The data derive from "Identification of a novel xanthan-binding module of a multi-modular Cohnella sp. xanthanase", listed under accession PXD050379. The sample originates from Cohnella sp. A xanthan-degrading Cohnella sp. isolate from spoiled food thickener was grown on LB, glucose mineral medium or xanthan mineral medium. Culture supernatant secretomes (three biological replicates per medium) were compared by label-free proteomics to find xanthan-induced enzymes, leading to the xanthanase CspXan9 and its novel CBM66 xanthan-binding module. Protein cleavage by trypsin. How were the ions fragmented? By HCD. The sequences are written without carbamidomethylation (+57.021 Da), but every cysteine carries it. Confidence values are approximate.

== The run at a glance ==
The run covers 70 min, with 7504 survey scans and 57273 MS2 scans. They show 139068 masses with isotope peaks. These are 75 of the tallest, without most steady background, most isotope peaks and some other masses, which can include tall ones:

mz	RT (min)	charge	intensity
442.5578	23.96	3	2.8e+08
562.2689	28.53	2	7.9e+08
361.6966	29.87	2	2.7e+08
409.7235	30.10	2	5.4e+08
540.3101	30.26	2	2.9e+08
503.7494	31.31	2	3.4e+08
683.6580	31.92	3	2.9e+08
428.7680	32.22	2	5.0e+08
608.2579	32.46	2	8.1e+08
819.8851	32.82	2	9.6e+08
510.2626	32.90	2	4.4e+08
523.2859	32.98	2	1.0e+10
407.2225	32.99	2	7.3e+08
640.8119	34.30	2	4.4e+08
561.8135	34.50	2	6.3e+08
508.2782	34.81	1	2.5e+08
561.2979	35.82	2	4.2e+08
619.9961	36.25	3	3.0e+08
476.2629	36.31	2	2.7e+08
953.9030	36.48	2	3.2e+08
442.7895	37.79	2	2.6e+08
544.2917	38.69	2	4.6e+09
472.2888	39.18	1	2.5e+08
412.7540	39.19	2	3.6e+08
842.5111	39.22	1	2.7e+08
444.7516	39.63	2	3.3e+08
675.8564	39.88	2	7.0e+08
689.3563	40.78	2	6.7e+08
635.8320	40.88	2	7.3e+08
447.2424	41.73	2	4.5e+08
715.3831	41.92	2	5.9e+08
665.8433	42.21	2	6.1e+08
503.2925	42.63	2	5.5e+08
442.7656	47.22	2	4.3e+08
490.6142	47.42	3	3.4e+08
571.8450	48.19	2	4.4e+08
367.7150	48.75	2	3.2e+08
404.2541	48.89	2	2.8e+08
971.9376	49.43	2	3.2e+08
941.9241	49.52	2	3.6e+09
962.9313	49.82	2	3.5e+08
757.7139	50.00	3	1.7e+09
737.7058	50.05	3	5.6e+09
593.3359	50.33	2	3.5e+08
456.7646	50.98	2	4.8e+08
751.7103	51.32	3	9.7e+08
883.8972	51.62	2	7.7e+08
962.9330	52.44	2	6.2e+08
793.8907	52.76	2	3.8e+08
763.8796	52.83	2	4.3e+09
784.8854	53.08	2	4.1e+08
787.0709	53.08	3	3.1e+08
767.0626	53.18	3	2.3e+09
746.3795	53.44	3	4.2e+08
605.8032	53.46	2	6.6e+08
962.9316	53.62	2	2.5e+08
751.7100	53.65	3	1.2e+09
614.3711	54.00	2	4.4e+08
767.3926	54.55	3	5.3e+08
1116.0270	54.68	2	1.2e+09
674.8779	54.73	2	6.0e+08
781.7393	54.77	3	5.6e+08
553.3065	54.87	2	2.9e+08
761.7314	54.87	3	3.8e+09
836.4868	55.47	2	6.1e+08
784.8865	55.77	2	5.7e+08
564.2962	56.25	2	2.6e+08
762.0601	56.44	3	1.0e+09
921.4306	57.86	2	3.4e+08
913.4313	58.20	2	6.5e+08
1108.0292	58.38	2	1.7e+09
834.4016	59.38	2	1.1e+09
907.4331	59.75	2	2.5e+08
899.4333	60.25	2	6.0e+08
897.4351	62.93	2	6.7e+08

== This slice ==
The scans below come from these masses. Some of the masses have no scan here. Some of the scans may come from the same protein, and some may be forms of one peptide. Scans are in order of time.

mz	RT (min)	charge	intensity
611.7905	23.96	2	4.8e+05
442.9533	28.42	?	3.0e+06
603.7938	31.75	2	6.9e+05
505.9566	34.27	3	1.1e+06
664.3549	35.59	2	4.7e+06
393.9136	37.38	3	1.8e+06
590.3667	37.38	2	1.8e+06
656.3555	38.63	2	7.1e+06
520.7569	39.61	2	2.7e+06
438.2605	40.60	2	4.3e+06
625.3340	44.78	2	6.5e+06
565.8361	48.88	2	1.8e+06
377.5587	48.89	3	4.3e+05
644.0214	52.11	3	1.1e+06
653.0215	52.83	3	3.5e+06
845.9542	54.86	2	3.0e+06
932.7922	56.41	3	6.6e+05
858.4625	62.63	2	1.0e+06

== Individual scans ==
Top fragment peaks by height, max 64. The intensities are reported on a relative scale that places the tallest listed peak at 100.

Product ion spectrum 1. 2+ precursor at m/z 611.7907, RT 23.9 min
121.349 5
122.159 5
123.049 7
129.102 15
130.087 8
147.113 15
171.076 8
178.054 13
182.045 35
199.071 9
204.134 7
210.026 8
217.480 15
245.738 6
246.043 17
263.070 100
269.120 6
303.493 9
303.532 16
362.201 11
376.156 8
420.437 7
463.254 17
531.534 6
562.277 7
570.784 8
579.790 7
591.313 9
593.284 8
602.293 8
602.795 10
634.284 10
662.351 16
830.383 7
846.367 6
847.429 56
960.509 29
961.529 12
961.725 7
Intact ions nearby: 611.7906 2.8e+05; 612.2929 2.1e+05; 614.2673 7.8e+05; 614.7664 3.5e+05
Explained peaks: 129.10 = y1-H2O, 130.09 = y1-NH3, 147.11 = y1, 199.07 = b2-CH4SO, 204.13 = y2, 263.07 = b2, 362.20 = y4, 376.16 = b3, 463.25 = y5, 579.79 = p-CH4SO++, 591.31 = y6, 602.80 = p-H2O++, 662.35 = y7, 847.43 = y9, 960.51 = y10
Call: DM[Oxidation]IGQAQTGTGK
Match probability: 99%
Source protein: DEAD/DEAH box helicase (KB449_08100, A0ABT6TF54, Cohnella hashimotonis)

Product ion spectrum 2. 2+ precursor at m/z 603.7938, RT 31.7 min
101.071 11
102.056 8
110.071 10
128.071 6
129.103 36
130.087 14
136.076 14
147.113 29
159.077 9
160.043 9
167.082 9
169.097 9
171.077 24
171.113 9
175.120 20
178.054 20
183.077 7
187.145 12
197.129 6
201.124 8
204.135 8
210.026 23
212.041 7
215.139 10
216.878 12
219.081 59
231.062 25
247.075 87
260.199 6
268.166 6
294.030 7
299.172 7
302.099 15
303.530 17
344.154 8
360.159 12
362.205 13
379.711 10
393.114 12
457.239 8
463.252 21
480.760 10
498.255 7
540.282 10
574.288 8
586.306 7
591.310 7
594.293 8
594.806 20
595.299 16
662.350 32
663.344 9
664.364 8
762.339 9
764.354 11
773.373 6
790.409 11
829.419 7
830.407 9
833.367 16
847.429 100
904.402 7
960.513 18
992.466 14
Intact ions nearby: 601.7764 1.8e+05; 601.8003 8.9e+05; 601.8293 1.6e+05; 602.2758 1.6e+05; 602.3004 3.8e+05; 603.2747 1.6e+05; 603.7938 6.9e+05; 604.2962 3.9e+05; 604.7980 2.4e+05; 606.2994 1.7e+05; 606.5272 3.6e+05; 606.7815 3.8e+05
Against scan 1, this peptide measures about 15.99 Da lighter. Recurring here: scan 1's y1, y2, y4, y5, y6, y7, y9 and y10. Shifted by that mass: scan 1's b2 to 247.08, b3 to 360.16.
Explained peaks: 101.07 = immonium Q, 129.10 = y1-H2O, 130.09 = y1-NH3, 147.11 = y1, 159.08 = int TG, 171.11 = int IG, 204.14 = y2, 219.08 = a2, 247.08 = b2, 299.17 = int IGQ, 360.16 = b3, 362.21 = y4, 463.25 = y5, 480.76 = y10++, 574.29 = y6-NH3, 591.31 = y6, 662.35 = y7, 773.37 = y8-NH3, 790.41 = y8, 829.42 = y9-H2O, 830.41 = y9-NH3, 847.43 = y9, 960.51 = y10
Call: DMIGQAQTGTGK
Match probability: 99%
Source protein: DEAD/DEAH box helicase (KB449_08100, A0ABT6TF54, Cohnella hashimotonis)

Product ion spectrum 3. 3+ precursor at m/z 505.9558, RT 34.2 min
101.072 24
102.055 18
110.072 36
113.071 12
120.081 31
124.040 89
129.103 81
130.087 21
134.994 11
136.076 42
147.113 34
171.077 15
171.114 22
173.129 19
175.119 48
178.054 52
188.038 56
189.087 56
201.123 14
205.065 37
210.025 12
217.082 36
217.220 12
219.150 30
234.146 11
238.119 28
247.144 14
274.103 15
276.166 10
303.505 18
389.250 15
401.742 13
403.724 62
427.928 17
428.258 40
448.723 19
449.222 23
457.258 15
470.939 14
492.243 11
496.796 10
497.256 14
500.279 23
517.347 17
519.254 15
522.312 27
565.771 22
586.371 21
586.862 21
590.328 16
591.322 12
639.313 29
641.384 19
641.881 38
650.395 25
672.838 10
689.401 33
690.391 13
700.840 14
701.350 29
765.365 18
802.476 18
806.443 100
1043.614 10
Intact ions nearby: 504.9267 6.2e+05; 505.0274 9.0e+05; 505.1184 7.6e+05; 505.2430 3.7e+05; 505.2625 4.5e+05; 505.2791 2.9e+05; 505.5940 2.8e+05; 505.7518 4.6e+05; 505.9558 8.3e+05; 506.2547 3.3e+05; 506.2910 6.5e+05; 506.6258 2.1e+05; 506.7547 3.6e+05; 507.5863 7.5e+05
Explained peaks: 101.07 = immonium Q, 102.06 = immonium E, 175.12 = y1, 189.09 = a2, 217.08 = b2, 276.17 = y2, 389.25 = y3, 401.74 = y7++, 457.26 = y8-NH3++, 500.28 = p-NH3+++, 517.35 = y4, 522.31 = y9++, 586.37 = y10++, 641.38 = y11-H2O++, 641.88 = y11-NH3++, 650.40 = y11++, 689.40 = y6, 802.48 = y7, 1043.61 = y9
Call: SEQKLQIGDKLTR
Match probability: 99%
Source protein: Cell division protein FtsZ (ftsZ, A0ABT6TJY6, Cohnella hashimotonis)

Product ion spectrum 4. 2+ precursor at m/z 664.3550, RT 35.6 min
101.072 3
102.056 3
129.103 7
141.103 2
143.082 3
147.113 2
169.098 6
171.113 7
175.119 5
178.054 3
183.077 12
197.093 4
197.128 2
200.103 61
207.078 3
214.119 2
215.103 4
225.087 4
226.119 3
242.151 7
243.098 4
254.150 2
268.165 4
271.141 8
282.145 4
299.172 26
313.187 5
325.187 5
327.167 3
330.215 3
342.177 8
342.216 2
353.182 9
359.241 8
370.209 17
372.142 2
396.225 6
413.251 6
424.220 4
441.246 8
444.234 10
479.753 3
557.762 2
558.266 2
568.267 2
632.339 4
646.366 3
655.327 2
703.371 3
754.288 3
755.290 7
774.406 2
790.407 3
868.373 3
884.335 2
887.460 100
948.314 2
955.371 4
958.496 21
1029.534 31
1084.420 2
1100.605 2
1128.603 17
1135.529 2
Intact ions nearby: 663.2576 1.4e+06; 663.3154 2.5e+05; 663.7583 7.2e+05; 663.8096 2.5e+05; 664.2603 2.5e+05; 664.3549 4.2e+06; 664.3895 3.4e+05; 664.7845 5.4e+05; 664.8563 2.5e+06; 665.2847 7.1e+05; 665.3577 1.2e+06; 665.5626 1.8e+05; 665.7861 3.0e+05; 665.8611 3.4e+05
Explained peaks: no ion series assigned
Call: no confident match

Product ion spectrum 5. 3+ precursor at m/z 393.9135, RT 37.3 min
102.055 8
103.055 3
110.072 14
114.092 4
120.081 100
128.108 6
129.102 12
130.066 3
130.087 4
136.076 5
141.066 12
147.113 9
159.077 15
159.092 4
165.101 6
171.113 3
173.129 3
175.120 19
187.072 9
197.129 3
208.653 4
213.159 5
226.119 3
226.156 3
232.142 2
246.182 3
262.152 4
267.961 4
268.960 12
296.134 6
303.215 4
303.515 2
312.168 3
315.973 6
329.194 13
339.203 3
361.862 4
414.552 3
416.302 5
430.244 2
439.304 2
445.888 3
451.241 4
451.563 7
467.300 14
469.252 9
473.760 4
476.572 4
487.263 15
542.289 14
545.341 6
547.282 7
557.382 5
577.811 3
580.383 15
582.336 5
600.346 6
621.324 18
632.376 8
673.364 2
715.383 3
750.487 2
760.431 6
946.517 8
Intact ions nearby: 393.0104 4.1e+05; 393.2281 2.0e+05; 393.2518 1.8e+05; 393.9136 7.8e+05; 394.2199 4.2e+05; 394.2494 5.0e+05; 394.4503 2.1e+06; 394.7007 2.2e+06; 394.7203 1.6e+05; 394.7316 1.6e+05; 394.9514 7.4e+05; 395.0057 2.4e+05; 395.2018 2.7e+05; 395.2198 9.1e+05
Explained peaks: 165.10 = y3++, 175.12 = y1, 226.16 = b2, 232.14 = y2, 312.17 = y3-NH3, 329.19 = y3, 339.20 = int PQI, 430.24 = y4, 439.30 = a4, 467.30 = b4, 469.25 = y5-H2O, 487.26 = y5, 580.38 = b5, 582.34 = y6-H2O, 600.35 = y6, 750.49 = b7
Call: KPQIIIGTPGR
Match probability: 99%
Source protein: DEAD/DEAH box helicase (KB449_08100, A0ABT6TF54, Cohnella hashimotonis)

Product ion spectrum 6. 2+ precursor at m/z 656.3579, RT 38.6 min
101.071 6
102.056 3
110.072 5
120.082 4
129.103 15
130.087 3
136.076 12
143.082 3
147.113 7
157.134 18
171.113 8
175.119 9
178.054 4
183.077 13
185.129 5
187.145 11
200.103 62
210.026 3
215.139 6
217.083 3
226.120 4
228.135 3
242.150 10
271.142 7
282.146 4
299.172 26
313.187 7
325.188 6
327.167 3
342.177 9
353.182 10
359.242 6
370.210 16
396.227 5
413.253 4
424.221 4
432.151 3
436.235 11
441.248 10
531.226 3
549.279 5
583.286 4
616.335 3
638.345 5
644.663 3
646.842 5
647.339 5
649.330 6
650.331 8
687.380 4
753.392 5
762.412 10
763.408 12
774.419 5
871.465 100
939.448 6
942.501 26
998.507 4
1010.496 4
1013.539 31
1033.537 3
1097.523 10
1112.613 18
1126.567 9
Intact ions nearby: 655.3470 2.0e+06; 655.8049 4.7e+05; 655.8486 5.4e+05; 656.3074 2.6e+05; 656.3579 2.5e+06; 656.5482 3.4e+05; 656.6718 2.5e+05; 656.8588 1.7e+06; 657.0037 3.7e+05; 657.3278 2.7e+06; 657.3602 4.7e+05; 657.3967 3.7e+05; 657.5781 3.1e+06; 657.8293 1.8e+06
Explained peaks: 101.07 = immonium Q, 143.08 = int AA, 157.13 = int IA-CO, 171.11 = int VA, 175.12 = y1, 183.08 = b2-NH3, 185.13 = int IA, 200.10 = b2, 228.14 = int QV, 242.15 = int VAA, 282.15 = b3-NH3, 299.17 = b3, 327.17 = int AAPS, 353.18 = b4-NH3, 359.24 = y3, 370.21 = b4, 413.25 = a5, 424.22 = b5-NH3, 436.24 = y9++, 441.25 = b5, 687.38 = y7, 774.42 = y8, 871.47 = y9, 942.50 = y10, 1013.54 = y11, 1112.61 = y12
Call: AQVAAPSAAADIAR
Match probability: 99%
Source protein: Tail fiber protein (KB449_26400, A0ABT6TNS8, Cohnella hashimotonis)

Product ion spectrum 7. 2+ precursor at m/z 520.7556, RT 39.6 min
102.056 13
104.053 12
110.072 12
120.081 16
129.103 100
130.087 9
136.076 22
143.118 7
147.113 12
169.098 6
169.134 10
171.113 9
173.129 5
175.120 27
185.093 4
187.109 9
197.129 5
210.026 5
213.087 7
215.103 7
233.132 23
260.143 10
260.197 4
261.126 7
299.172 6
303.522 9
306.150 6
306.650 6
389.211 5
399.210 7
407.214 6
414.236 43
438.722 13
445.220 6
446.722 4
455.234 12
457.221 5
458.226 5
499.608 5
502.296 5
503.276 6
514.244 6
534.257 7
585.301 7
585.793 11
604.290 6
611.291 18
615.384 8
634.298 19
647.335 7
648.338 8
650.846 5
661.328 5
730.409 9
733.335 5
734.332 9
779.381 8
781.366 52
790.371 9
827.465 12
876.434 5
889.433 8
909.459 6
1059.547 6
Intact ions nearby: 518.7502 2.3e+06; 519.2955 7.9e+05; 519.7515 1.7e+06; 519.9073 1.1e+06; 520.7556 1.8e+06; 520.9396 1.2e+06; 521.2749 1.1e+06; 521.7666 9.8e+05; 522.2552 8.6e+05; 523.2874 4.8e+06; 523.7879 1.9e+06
Explained peaks: 104.05 = immonium M, 120.08 = immonium F, 175.12 = y1, 260.14 = b2, 407.21 = b3, 446.72 = y7-NH3++, 455.23 = y7++, 634.30 = y5, 781.37 = y6, 909.46 = y7
Call: MKFDALCR
Match probability: 95%
Source protein: DEAD/DEAH box helicase (KB449_08100, A0ABT6TF54, Cohnella hashimotonis)
Probable co-eluting peptide: VDPDLINAGK/2 at m/z 521.28, with 147.11 = y1, 215.10 = b2, 389.21 = y4, 502.30 = y5, 615.38 = y6, 730.41 = y7, 827.47 = y8

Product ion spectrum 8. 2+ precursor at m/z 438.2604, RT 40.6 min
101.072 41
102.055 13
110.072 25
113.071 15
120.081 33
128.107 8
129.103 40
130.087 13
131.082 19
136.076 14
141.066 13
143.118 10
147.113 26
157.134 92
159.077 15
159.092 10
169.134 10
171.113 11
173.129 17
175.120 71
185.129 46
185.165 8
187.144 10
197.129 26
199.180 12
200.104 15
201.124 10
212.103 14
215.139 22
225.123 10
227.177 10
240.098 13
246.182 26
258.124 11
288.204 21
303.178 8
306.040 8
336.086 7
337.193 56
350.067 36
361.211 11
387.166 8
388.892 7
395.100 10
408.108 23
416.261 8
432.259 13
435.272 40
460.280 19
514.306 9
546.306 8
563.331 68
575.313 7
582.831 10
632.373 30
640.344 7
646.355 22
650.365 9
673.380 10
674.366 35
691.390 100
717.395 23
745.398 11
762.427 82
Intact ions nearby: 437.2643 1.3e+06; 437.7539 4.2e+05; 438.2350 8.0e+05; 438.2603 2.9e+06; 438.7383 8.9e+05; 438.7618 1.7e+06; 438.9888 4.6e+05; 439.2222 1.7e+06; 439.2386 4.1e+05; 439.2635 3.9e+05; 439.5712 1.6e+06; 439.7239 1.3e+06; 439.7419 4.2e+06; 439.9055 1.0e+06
Explained peaks: 101.07 = immonium Q, 120.08 = immonium F, 157.13 = a2, 175.12 = y1, 185.13 = b2, 200.10 = int AQ, 288.20 = y2, 435.27 = y3, 546.31 = y4-NH3, 563.33 = y4, 674.37 = y5-NH3, 691.39 = y5, 745.40 = y6-NH3, 762.43 = y6
Call: LAQQFLR
Match probability: 99%
Source protein: DEAD/DEAH box helicase (KB449_08100, A0ABT6TF54, Cohnella hashimotonis)

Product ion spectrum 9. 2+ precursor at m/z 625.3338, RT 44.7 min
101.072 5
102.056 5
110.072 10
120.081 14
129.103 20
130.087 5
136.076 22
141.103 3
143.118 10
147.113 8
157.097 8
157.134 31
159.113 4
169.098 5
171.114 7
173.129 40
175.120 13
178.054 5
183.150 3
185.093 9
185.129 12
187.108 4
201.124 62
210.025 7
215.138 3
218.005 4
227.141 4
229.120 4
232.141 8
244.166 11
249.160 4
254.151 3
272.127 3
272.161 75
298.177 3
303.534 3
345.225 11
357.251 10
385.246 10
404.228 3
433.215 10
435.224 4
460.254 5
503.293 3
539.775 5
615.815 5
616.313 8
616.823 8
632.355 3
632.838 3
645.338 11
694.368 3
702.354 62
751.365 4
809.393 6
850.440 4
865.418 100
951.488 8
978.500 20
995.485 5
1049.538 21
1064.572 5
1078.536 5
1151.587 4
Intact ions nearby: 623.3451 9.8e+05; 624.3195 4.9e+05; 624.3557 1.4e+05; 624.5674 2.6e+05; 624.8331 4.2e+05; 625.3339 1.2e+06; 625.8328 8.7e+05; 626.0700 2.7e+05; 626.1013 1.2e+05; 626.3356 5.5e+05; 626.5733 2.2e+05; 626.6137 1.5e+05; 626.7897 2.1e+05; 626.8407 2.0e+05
Explained peaks: 101.07 = immonium Q, 136.08 = immonium Y, 143.12 = int IG-CO, 157.13 = int LA-CO, 171.11 = int IG, 173.13 = a2, 175.12 = y1, 185.13 = int LA, 201.12 = b2, 229.12 = int DI, 232.14 = y2, 244.17 = a3, 254.15 = b3-H2O, 272.16 = b3, 345.23 = y3, 357.25 = a4, 385.25 = b4, 433.22 = y8++, 460.25 = y4, 616.82 = p-NH3++, 645.34 = y6, 702.35 = y7, 865.42 = y8, 978.50 = y9, 1049.54 = y10
Call: SLAIYGGQDIGR
Match probability: 99%
Source protein: DEAD/DEAH box helicase (KB449_08100, A0ABT6TF54, Cohnella hashimotonis)

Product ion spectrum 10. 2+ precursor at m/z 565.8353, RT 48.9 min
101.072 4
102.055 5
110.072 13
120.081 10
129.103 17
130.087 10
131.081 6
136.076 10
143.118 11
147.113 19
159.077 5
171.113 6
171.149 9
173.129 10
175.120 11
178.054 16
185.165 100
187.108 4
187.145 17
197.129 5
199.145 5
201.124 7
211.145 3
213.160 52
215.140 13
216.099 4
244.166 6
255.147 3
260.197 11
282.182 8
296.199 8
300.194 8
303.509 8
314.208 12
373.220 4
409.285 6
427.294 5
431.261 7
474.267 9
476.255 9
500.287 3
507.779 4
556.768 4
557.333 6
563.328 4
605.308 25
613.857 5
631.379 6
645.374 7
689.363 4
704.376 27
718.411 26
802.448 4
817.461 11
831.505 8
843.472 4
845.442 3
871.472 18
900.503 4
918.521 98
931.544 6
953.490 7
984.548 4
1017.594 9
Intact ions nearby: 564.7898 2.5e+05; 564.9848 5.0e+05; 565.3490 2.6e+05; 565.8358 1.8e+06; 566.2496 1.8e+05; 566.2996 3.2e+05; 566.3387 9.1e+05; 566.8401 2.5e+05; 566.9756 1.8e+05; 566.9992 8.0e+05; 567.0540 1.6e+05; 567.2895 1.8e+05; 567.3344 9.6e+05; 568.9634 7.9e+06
Explained peaks: 173.13 = int VT-CO, 175.12 = y1, 185.17 = a2, 187.15 = int TL-CO, 197.13 = int TL-H2O, 201.12 = int VT, 213.16 = b2, 215.14 = int TL, 296.20 = b3-H2O, 314.21 = b3, 373.22 = y3, 409.29 = b4-H2O, 427.29 = b4, 474.27 = y4, 500.29 = y9-H2O++, 605.31 = y5, 704.38 = y6, 817.46 = y7, 900.50 = y8-H2O
Call: IVTLVMTPTR
Match probability: 99%
Source protein: DEAD/DEAH box helicase (KB449_08100, A0ABT6TF54, Cohnella hashimotonis)

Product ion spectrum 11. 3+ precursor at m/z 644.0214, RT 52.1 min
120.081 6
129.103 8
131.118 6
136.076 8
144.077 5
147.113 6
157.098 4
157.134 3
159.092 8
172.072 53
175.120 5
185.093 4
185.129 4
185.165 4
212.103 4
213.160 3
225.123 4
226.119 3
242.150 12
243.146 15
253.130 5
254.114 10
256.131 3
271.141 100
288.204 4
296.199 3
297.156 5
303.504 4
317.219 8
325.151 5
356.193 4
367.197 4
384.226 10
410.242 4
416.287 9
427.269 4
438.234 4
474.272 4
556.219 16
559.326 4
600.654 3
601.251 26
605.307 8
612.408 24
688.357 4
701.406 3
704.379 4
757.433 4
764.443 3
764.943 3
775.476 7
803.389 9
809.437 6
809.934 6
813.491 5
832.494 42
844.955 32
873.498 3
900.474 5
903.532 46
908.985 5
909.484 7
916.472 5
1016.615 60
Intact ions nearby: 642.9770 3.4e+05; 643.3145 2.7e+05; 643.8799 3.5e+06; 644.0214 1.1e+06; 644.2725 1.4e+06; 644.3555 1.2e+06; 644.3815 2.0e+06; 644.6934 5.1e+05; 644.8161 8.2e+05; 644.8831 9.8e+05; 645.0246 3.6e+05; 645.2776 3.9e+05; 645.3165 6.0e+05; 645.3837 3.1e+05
Against scan 10, this peptide measures about 799.39 Da heavier. Recurring here: that scan's y1, y4, y5 and y6.
Explained peaks: 175.12 = y1, 225.12 = b2-NH3, 242.15 = b2, 356.19 = y3-NH3, 474.27 = y4, 605.31 = y5, 701.41 = y12++, 704.38 = y6, 809.44 = y14++, 809.93 = y14++ 13C, 844.96 = y15++, 900.47 = y16-NH3++, 908.99 = y16++, 909.48 = y16++ 13C
Call: IQASEDRIVTLVMTPTR
Match probability: 90%
Source protein: DEAD/DEAH box helicase (KB449_08100, A0ABT6TF54, Cohnella hashimotonis)

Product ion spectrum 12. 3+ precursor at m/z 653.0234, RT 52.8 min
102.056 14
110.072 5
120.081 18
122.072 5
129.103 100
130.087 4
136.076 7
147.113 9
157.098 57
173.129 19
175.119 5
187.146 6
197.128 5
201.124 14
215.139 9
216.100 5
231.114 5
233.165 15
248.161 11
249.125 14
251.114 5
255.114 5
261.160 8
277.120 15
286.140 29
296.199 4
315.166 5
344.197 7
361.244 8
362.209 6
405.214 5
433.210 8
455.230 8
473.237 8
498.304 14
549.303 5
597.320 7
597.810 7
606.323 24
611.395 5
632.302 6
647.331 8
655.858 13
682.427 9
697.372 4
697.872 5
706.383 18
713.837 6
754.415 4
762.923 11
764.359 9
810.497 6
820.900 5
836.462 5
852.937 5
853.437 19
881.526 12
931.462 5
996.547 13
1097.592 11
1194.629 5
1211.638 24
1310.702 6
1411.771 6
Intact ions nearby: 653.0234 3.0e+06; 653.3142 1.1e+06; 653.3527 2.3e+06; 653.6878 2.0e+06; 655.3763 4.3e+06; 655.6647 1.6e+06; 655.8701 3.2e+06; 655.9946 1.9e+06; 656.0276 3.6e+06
Explained peaks: 102.06 = immonium E, 110.07 = immonium H, 120.08 = immonium F, 129.10 = a2, 130.09 = y1-NH3, 147.11 = y1, 157.10 = b2, 173.13 = int TV-CO, 187.15 = int IT-CO, 197.13 = int IT-H2O, 201.12 = int TV, 215.14 = int IT, 216.10 = int NT, 233.17 = int FI-CO, 248.16 = y2, 249.13 = int EF-CO, 261.16 = int FI, 277.12 = int EF, 286.14 = b3, 315.17 = int TVN, 344.20 = int FIT-H2O, 361.24 = y3, 362.21 = int FIT, 405.21 = a4, 433.21 = b4, 498.30 = y4, 549.30 = y10++, 597.32 = y11-H2O++, 597.81 = y11-NH3++, 606.32 = y11++, 611.40 = y5, 655.86 = y12++, 682.43 = y6, 697.37 = y13-H2O++, 697.87 = y13-NH3++, 706.38 = y13++, 754.42 = y14-NH3++, 762.92 = y14++, 836.46 = y15++, 881.53 = y8, 996.55 = y9, 1097.59 = y10, 1211.64 = y11, 1310.70 = y12, 1411.77 = y13
Call: GVEFITVNTDAQALHLTK
Match probability: 99%
Source protein: Cell division protein FtsZ (ftsZ, A0ABT6TJY6, Cohnella hashimotonis)

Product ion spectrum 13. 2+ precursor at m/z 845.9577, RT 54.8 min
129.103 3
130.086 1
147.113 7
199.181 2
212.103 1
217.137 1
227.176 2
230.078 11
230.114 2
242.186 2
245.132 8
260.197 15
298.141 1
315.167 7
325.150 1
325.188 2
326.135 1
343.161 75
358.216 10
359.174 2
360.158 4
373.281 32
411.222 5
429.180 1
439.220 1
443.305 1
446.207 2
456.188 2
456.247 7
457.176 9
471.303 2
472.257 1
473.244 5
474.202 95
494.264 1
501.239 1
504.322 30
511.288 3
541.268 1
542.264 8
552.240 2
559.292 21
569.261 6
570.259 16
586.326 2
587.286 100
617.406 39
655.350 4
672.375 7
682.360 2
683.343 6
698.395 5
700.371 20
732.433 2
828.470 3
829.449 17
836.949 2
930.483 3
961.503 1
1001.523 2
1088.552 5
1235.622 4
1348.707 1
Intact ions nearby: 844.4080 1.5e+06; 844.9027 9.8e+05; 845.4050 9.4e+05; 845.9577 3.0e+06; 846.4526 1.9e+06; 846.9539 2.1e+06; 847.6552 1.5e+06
Explained peaks: 212.10 = b2-H2O, 230.11 = b2, 325.19 = b3-H2O, 586.33 = b5-NH3, 672.38 = b6-H2O, 698.40 = y6, 836.95 = p-H2O++, 930.48 = y8, 1001.52 = y9, 1088.55 = y10, 1235.62 = y11, 1348.71 = y12
Call: QTLLFSATMPANIQR
Match probability: 90%
Source protein: DEAD/DEAH box helicase (KB449_08100, A0ABT6TF54, Cohnella hashimotonis)

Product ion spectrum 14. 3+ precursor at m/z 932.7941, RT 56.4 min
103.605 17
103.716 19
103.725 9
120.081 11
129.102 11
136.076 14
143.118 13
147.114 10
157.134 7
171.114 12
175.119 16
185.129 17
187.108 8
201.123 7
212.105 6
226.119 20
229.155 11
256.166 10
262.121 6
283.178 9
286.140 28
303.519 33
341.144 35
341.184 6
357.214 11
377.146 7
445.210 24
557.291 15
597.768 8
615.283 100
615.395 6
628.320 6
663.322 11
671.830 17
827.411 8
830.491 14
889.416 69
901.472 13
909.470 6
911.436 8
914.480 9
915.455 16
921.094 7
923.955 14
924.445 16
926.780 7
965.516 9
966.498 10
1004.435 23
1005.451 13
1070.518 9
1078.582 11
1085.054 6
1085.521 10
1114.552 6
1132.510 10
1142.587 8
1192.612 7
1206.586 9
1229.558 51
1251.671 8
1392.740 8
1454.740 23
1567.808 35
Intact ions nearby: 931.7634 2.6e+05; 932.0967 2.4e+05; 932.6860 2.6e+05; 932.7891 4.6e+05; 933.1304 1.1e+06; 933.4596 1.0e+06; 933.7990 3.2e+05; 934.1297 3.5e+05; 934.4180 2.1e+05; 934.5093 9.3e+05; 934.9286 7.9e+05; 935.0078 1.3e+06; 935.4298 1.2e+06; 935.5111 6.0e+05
Explained peaks: 120.08 = immonium F, 136.08 = immonium Y, 143.12 = a2, 171.11 = b2, 175.12 = y1, 187.11 = int VS, 201.12 = int VT, 226.12 = int PQ, 262.12 = int NF, 286.14 = b3, 341.14 = int PQD, 377.15 = int NFD, 445.21 = y7++, 615.28 = y10++, 628.32 = b7, 663.32 = y5, 671.83 = y11++, 889.42 = y7, 926.78 = p-H2O+++, 965.52 = b10, 1004.44 = y8, 1078.58 = b11, 1132.51 = y9, 1192.61 = b12, 1206.59 = y21++, 1229.56 = y10, 1454.74 = b14, 1567.81 = b15
Call: GLDVSGVTHVINFDLPQDPESYTHR
Match probability: 99%
Source protein: DEAD/DEAH box helicase (KB449_08100, A0ABT6TF54, Cohnella hashimotonis)

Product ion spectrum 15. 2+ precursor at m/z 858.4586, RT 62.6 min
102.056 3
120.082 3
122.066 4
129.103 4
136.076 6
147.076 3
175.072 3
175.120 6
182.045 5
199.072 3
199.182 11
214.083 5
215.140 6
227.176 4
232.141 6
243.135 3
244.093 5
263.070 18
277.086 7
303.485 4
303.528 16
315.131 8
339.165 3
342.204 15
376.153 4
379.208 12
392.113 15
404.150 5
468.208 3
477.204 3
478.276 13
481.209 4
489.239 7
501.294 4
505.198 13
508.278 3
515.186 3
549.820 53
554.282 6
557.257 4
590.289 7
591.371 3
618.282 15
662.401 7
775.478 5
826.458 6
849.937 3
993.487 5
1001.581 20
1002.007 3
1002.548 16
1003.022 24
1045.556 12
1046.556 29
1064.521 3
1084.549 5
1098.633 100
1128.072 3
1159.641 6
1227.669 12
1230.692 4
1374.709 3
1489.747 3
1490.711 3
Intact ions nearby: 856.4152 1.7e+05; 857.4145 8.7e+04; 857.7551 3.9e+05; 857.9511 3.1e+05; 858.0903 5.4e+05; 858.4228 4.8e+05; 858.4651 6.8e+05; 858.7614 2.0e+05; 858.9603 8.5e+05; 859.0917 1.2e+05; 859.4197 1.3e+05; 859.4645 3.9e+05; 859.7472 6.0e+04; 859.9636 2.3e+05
Explained peaks: 102.06 = immonium E, 120.08 = immonium F, 175.12 = y1, 199.18 = a2, 215.14 = int EL-CO, 227.18 = b2, 232.14 = y2, 243.14 = int EL, 263.07 = int DM[Oxidation], 277.09 = int M[Oxidation]E, 342.20 = b3, 376.15 = int LDM[Oxidation], 379.21 = y3, 392.11 = int DM[Oxidation]E, 478.28 = y4, 489.24 = b4, 501.29 = y9++, 505.20 = int LDM[Oxidation]E, 508.28 = int PPELA, 549.82 = y10++, 554.28 = b5-CH4SO, 590.29 = a5, 591.37 = y5, 618.28 = b5, 662.40 = y6, 775.48 = y7, 826.46 = p-CH4SO++, 849.94 = p-NH3++, 1001.58 = y9, 1098.63 = y10, 1227.67 = y11, 1374.71 = y12, 1489.75 = y13
Call: LLDM[Oxidation]EPPELAIVFGR
Match probability: 99%
Source protein: DEAD/DEAH box helicase (KB449_08100, A0ABT6TF54, Cohnella hashimotonis)

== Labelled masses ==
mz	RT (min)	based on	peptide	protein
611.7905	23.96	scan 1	DM[Oxidation]IGQAQTGTGK	DEAD/DEAH box helicase (A0ABT6TF54)
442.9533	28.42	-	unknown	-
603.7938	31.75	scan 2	DMIGQAQTGTGK	DEAD/DEAH box helicase (A0ABT6TF54)
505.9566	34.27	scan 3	SEQKLQIGDKLTR	ftsZ
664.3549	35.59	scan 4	unknown	-
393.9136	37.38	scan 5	KPQIIIGTPGR	DEAD/DEAH box helicase (A0ABT6TF54)
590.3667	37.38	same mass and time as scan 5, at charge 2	KPQIIIGTPGR	DEAD/DEAH box helicase (A0ABT6TF54)
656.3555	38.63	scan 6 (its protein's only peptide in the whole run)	AQVAAPSAAADIAR	Tail fiber protein (A0ABT6TNS8) (rests on one peptide)
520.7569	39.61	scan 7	MKFDALCR	DEAD/DEAH box helicase (A0ABT6TF54)
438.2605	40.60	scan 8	LAQQFLR	DEAD/DEAH box helicase (A0ABT6TF54)
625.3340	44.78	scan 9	SLAIYGGQDIGR	DEAD/DEAH box helicase (A0ABT6TF54)
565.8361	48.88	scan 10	IVTLVMTPTR	DEAD/DEAH box helicase (A0ABT6TF54)
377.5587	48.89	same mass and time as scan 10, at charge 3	IVTLVMTPTR	DEAD/DEAH box helicase (A0ABT6TF54)
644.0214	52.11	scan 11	IQASEDRIVTLVMTPTR	DEAD/DEAH box helicase (A0ABT6TF54)
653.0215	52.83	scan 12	GVEFITVNTDAQALHLTK	ftsZ
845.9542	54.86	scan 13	QTLLFSATMPANIQR	DEAD/DEAH box helicase (A0ABT6TF54)
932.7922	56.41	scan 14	GLDVSGVTHVINFDLPQDPESYTHR	DEAD/DEAH box helicase (A0ABT6TF54)
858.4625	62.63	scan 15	LLDM[Oxidation]EPPELAIVFGR	DEAD/DEAH box helicase (A0ABT6TF54)

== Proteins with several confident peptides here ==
- Scans 1, 2, 5, 7, 8, 9, 10, 11, 13, 14 and 15: 10 peptides of DEAD/DEAH box helicase (KB449_08100, A0ABT6TF54, Cohnella hashimotonis). These scans cover residues 41-52, 64-80, 101-112, 120-130, 177-198, 227-249 and 304-328 of its 551 residues.
- Scans 3 and 12: 2 peptides of Cell division protein FtsZ (ftsZ, A0ABT6TJY6, Cohnella hashimotonis). These scans cover residues 37-67 of its 377 residues.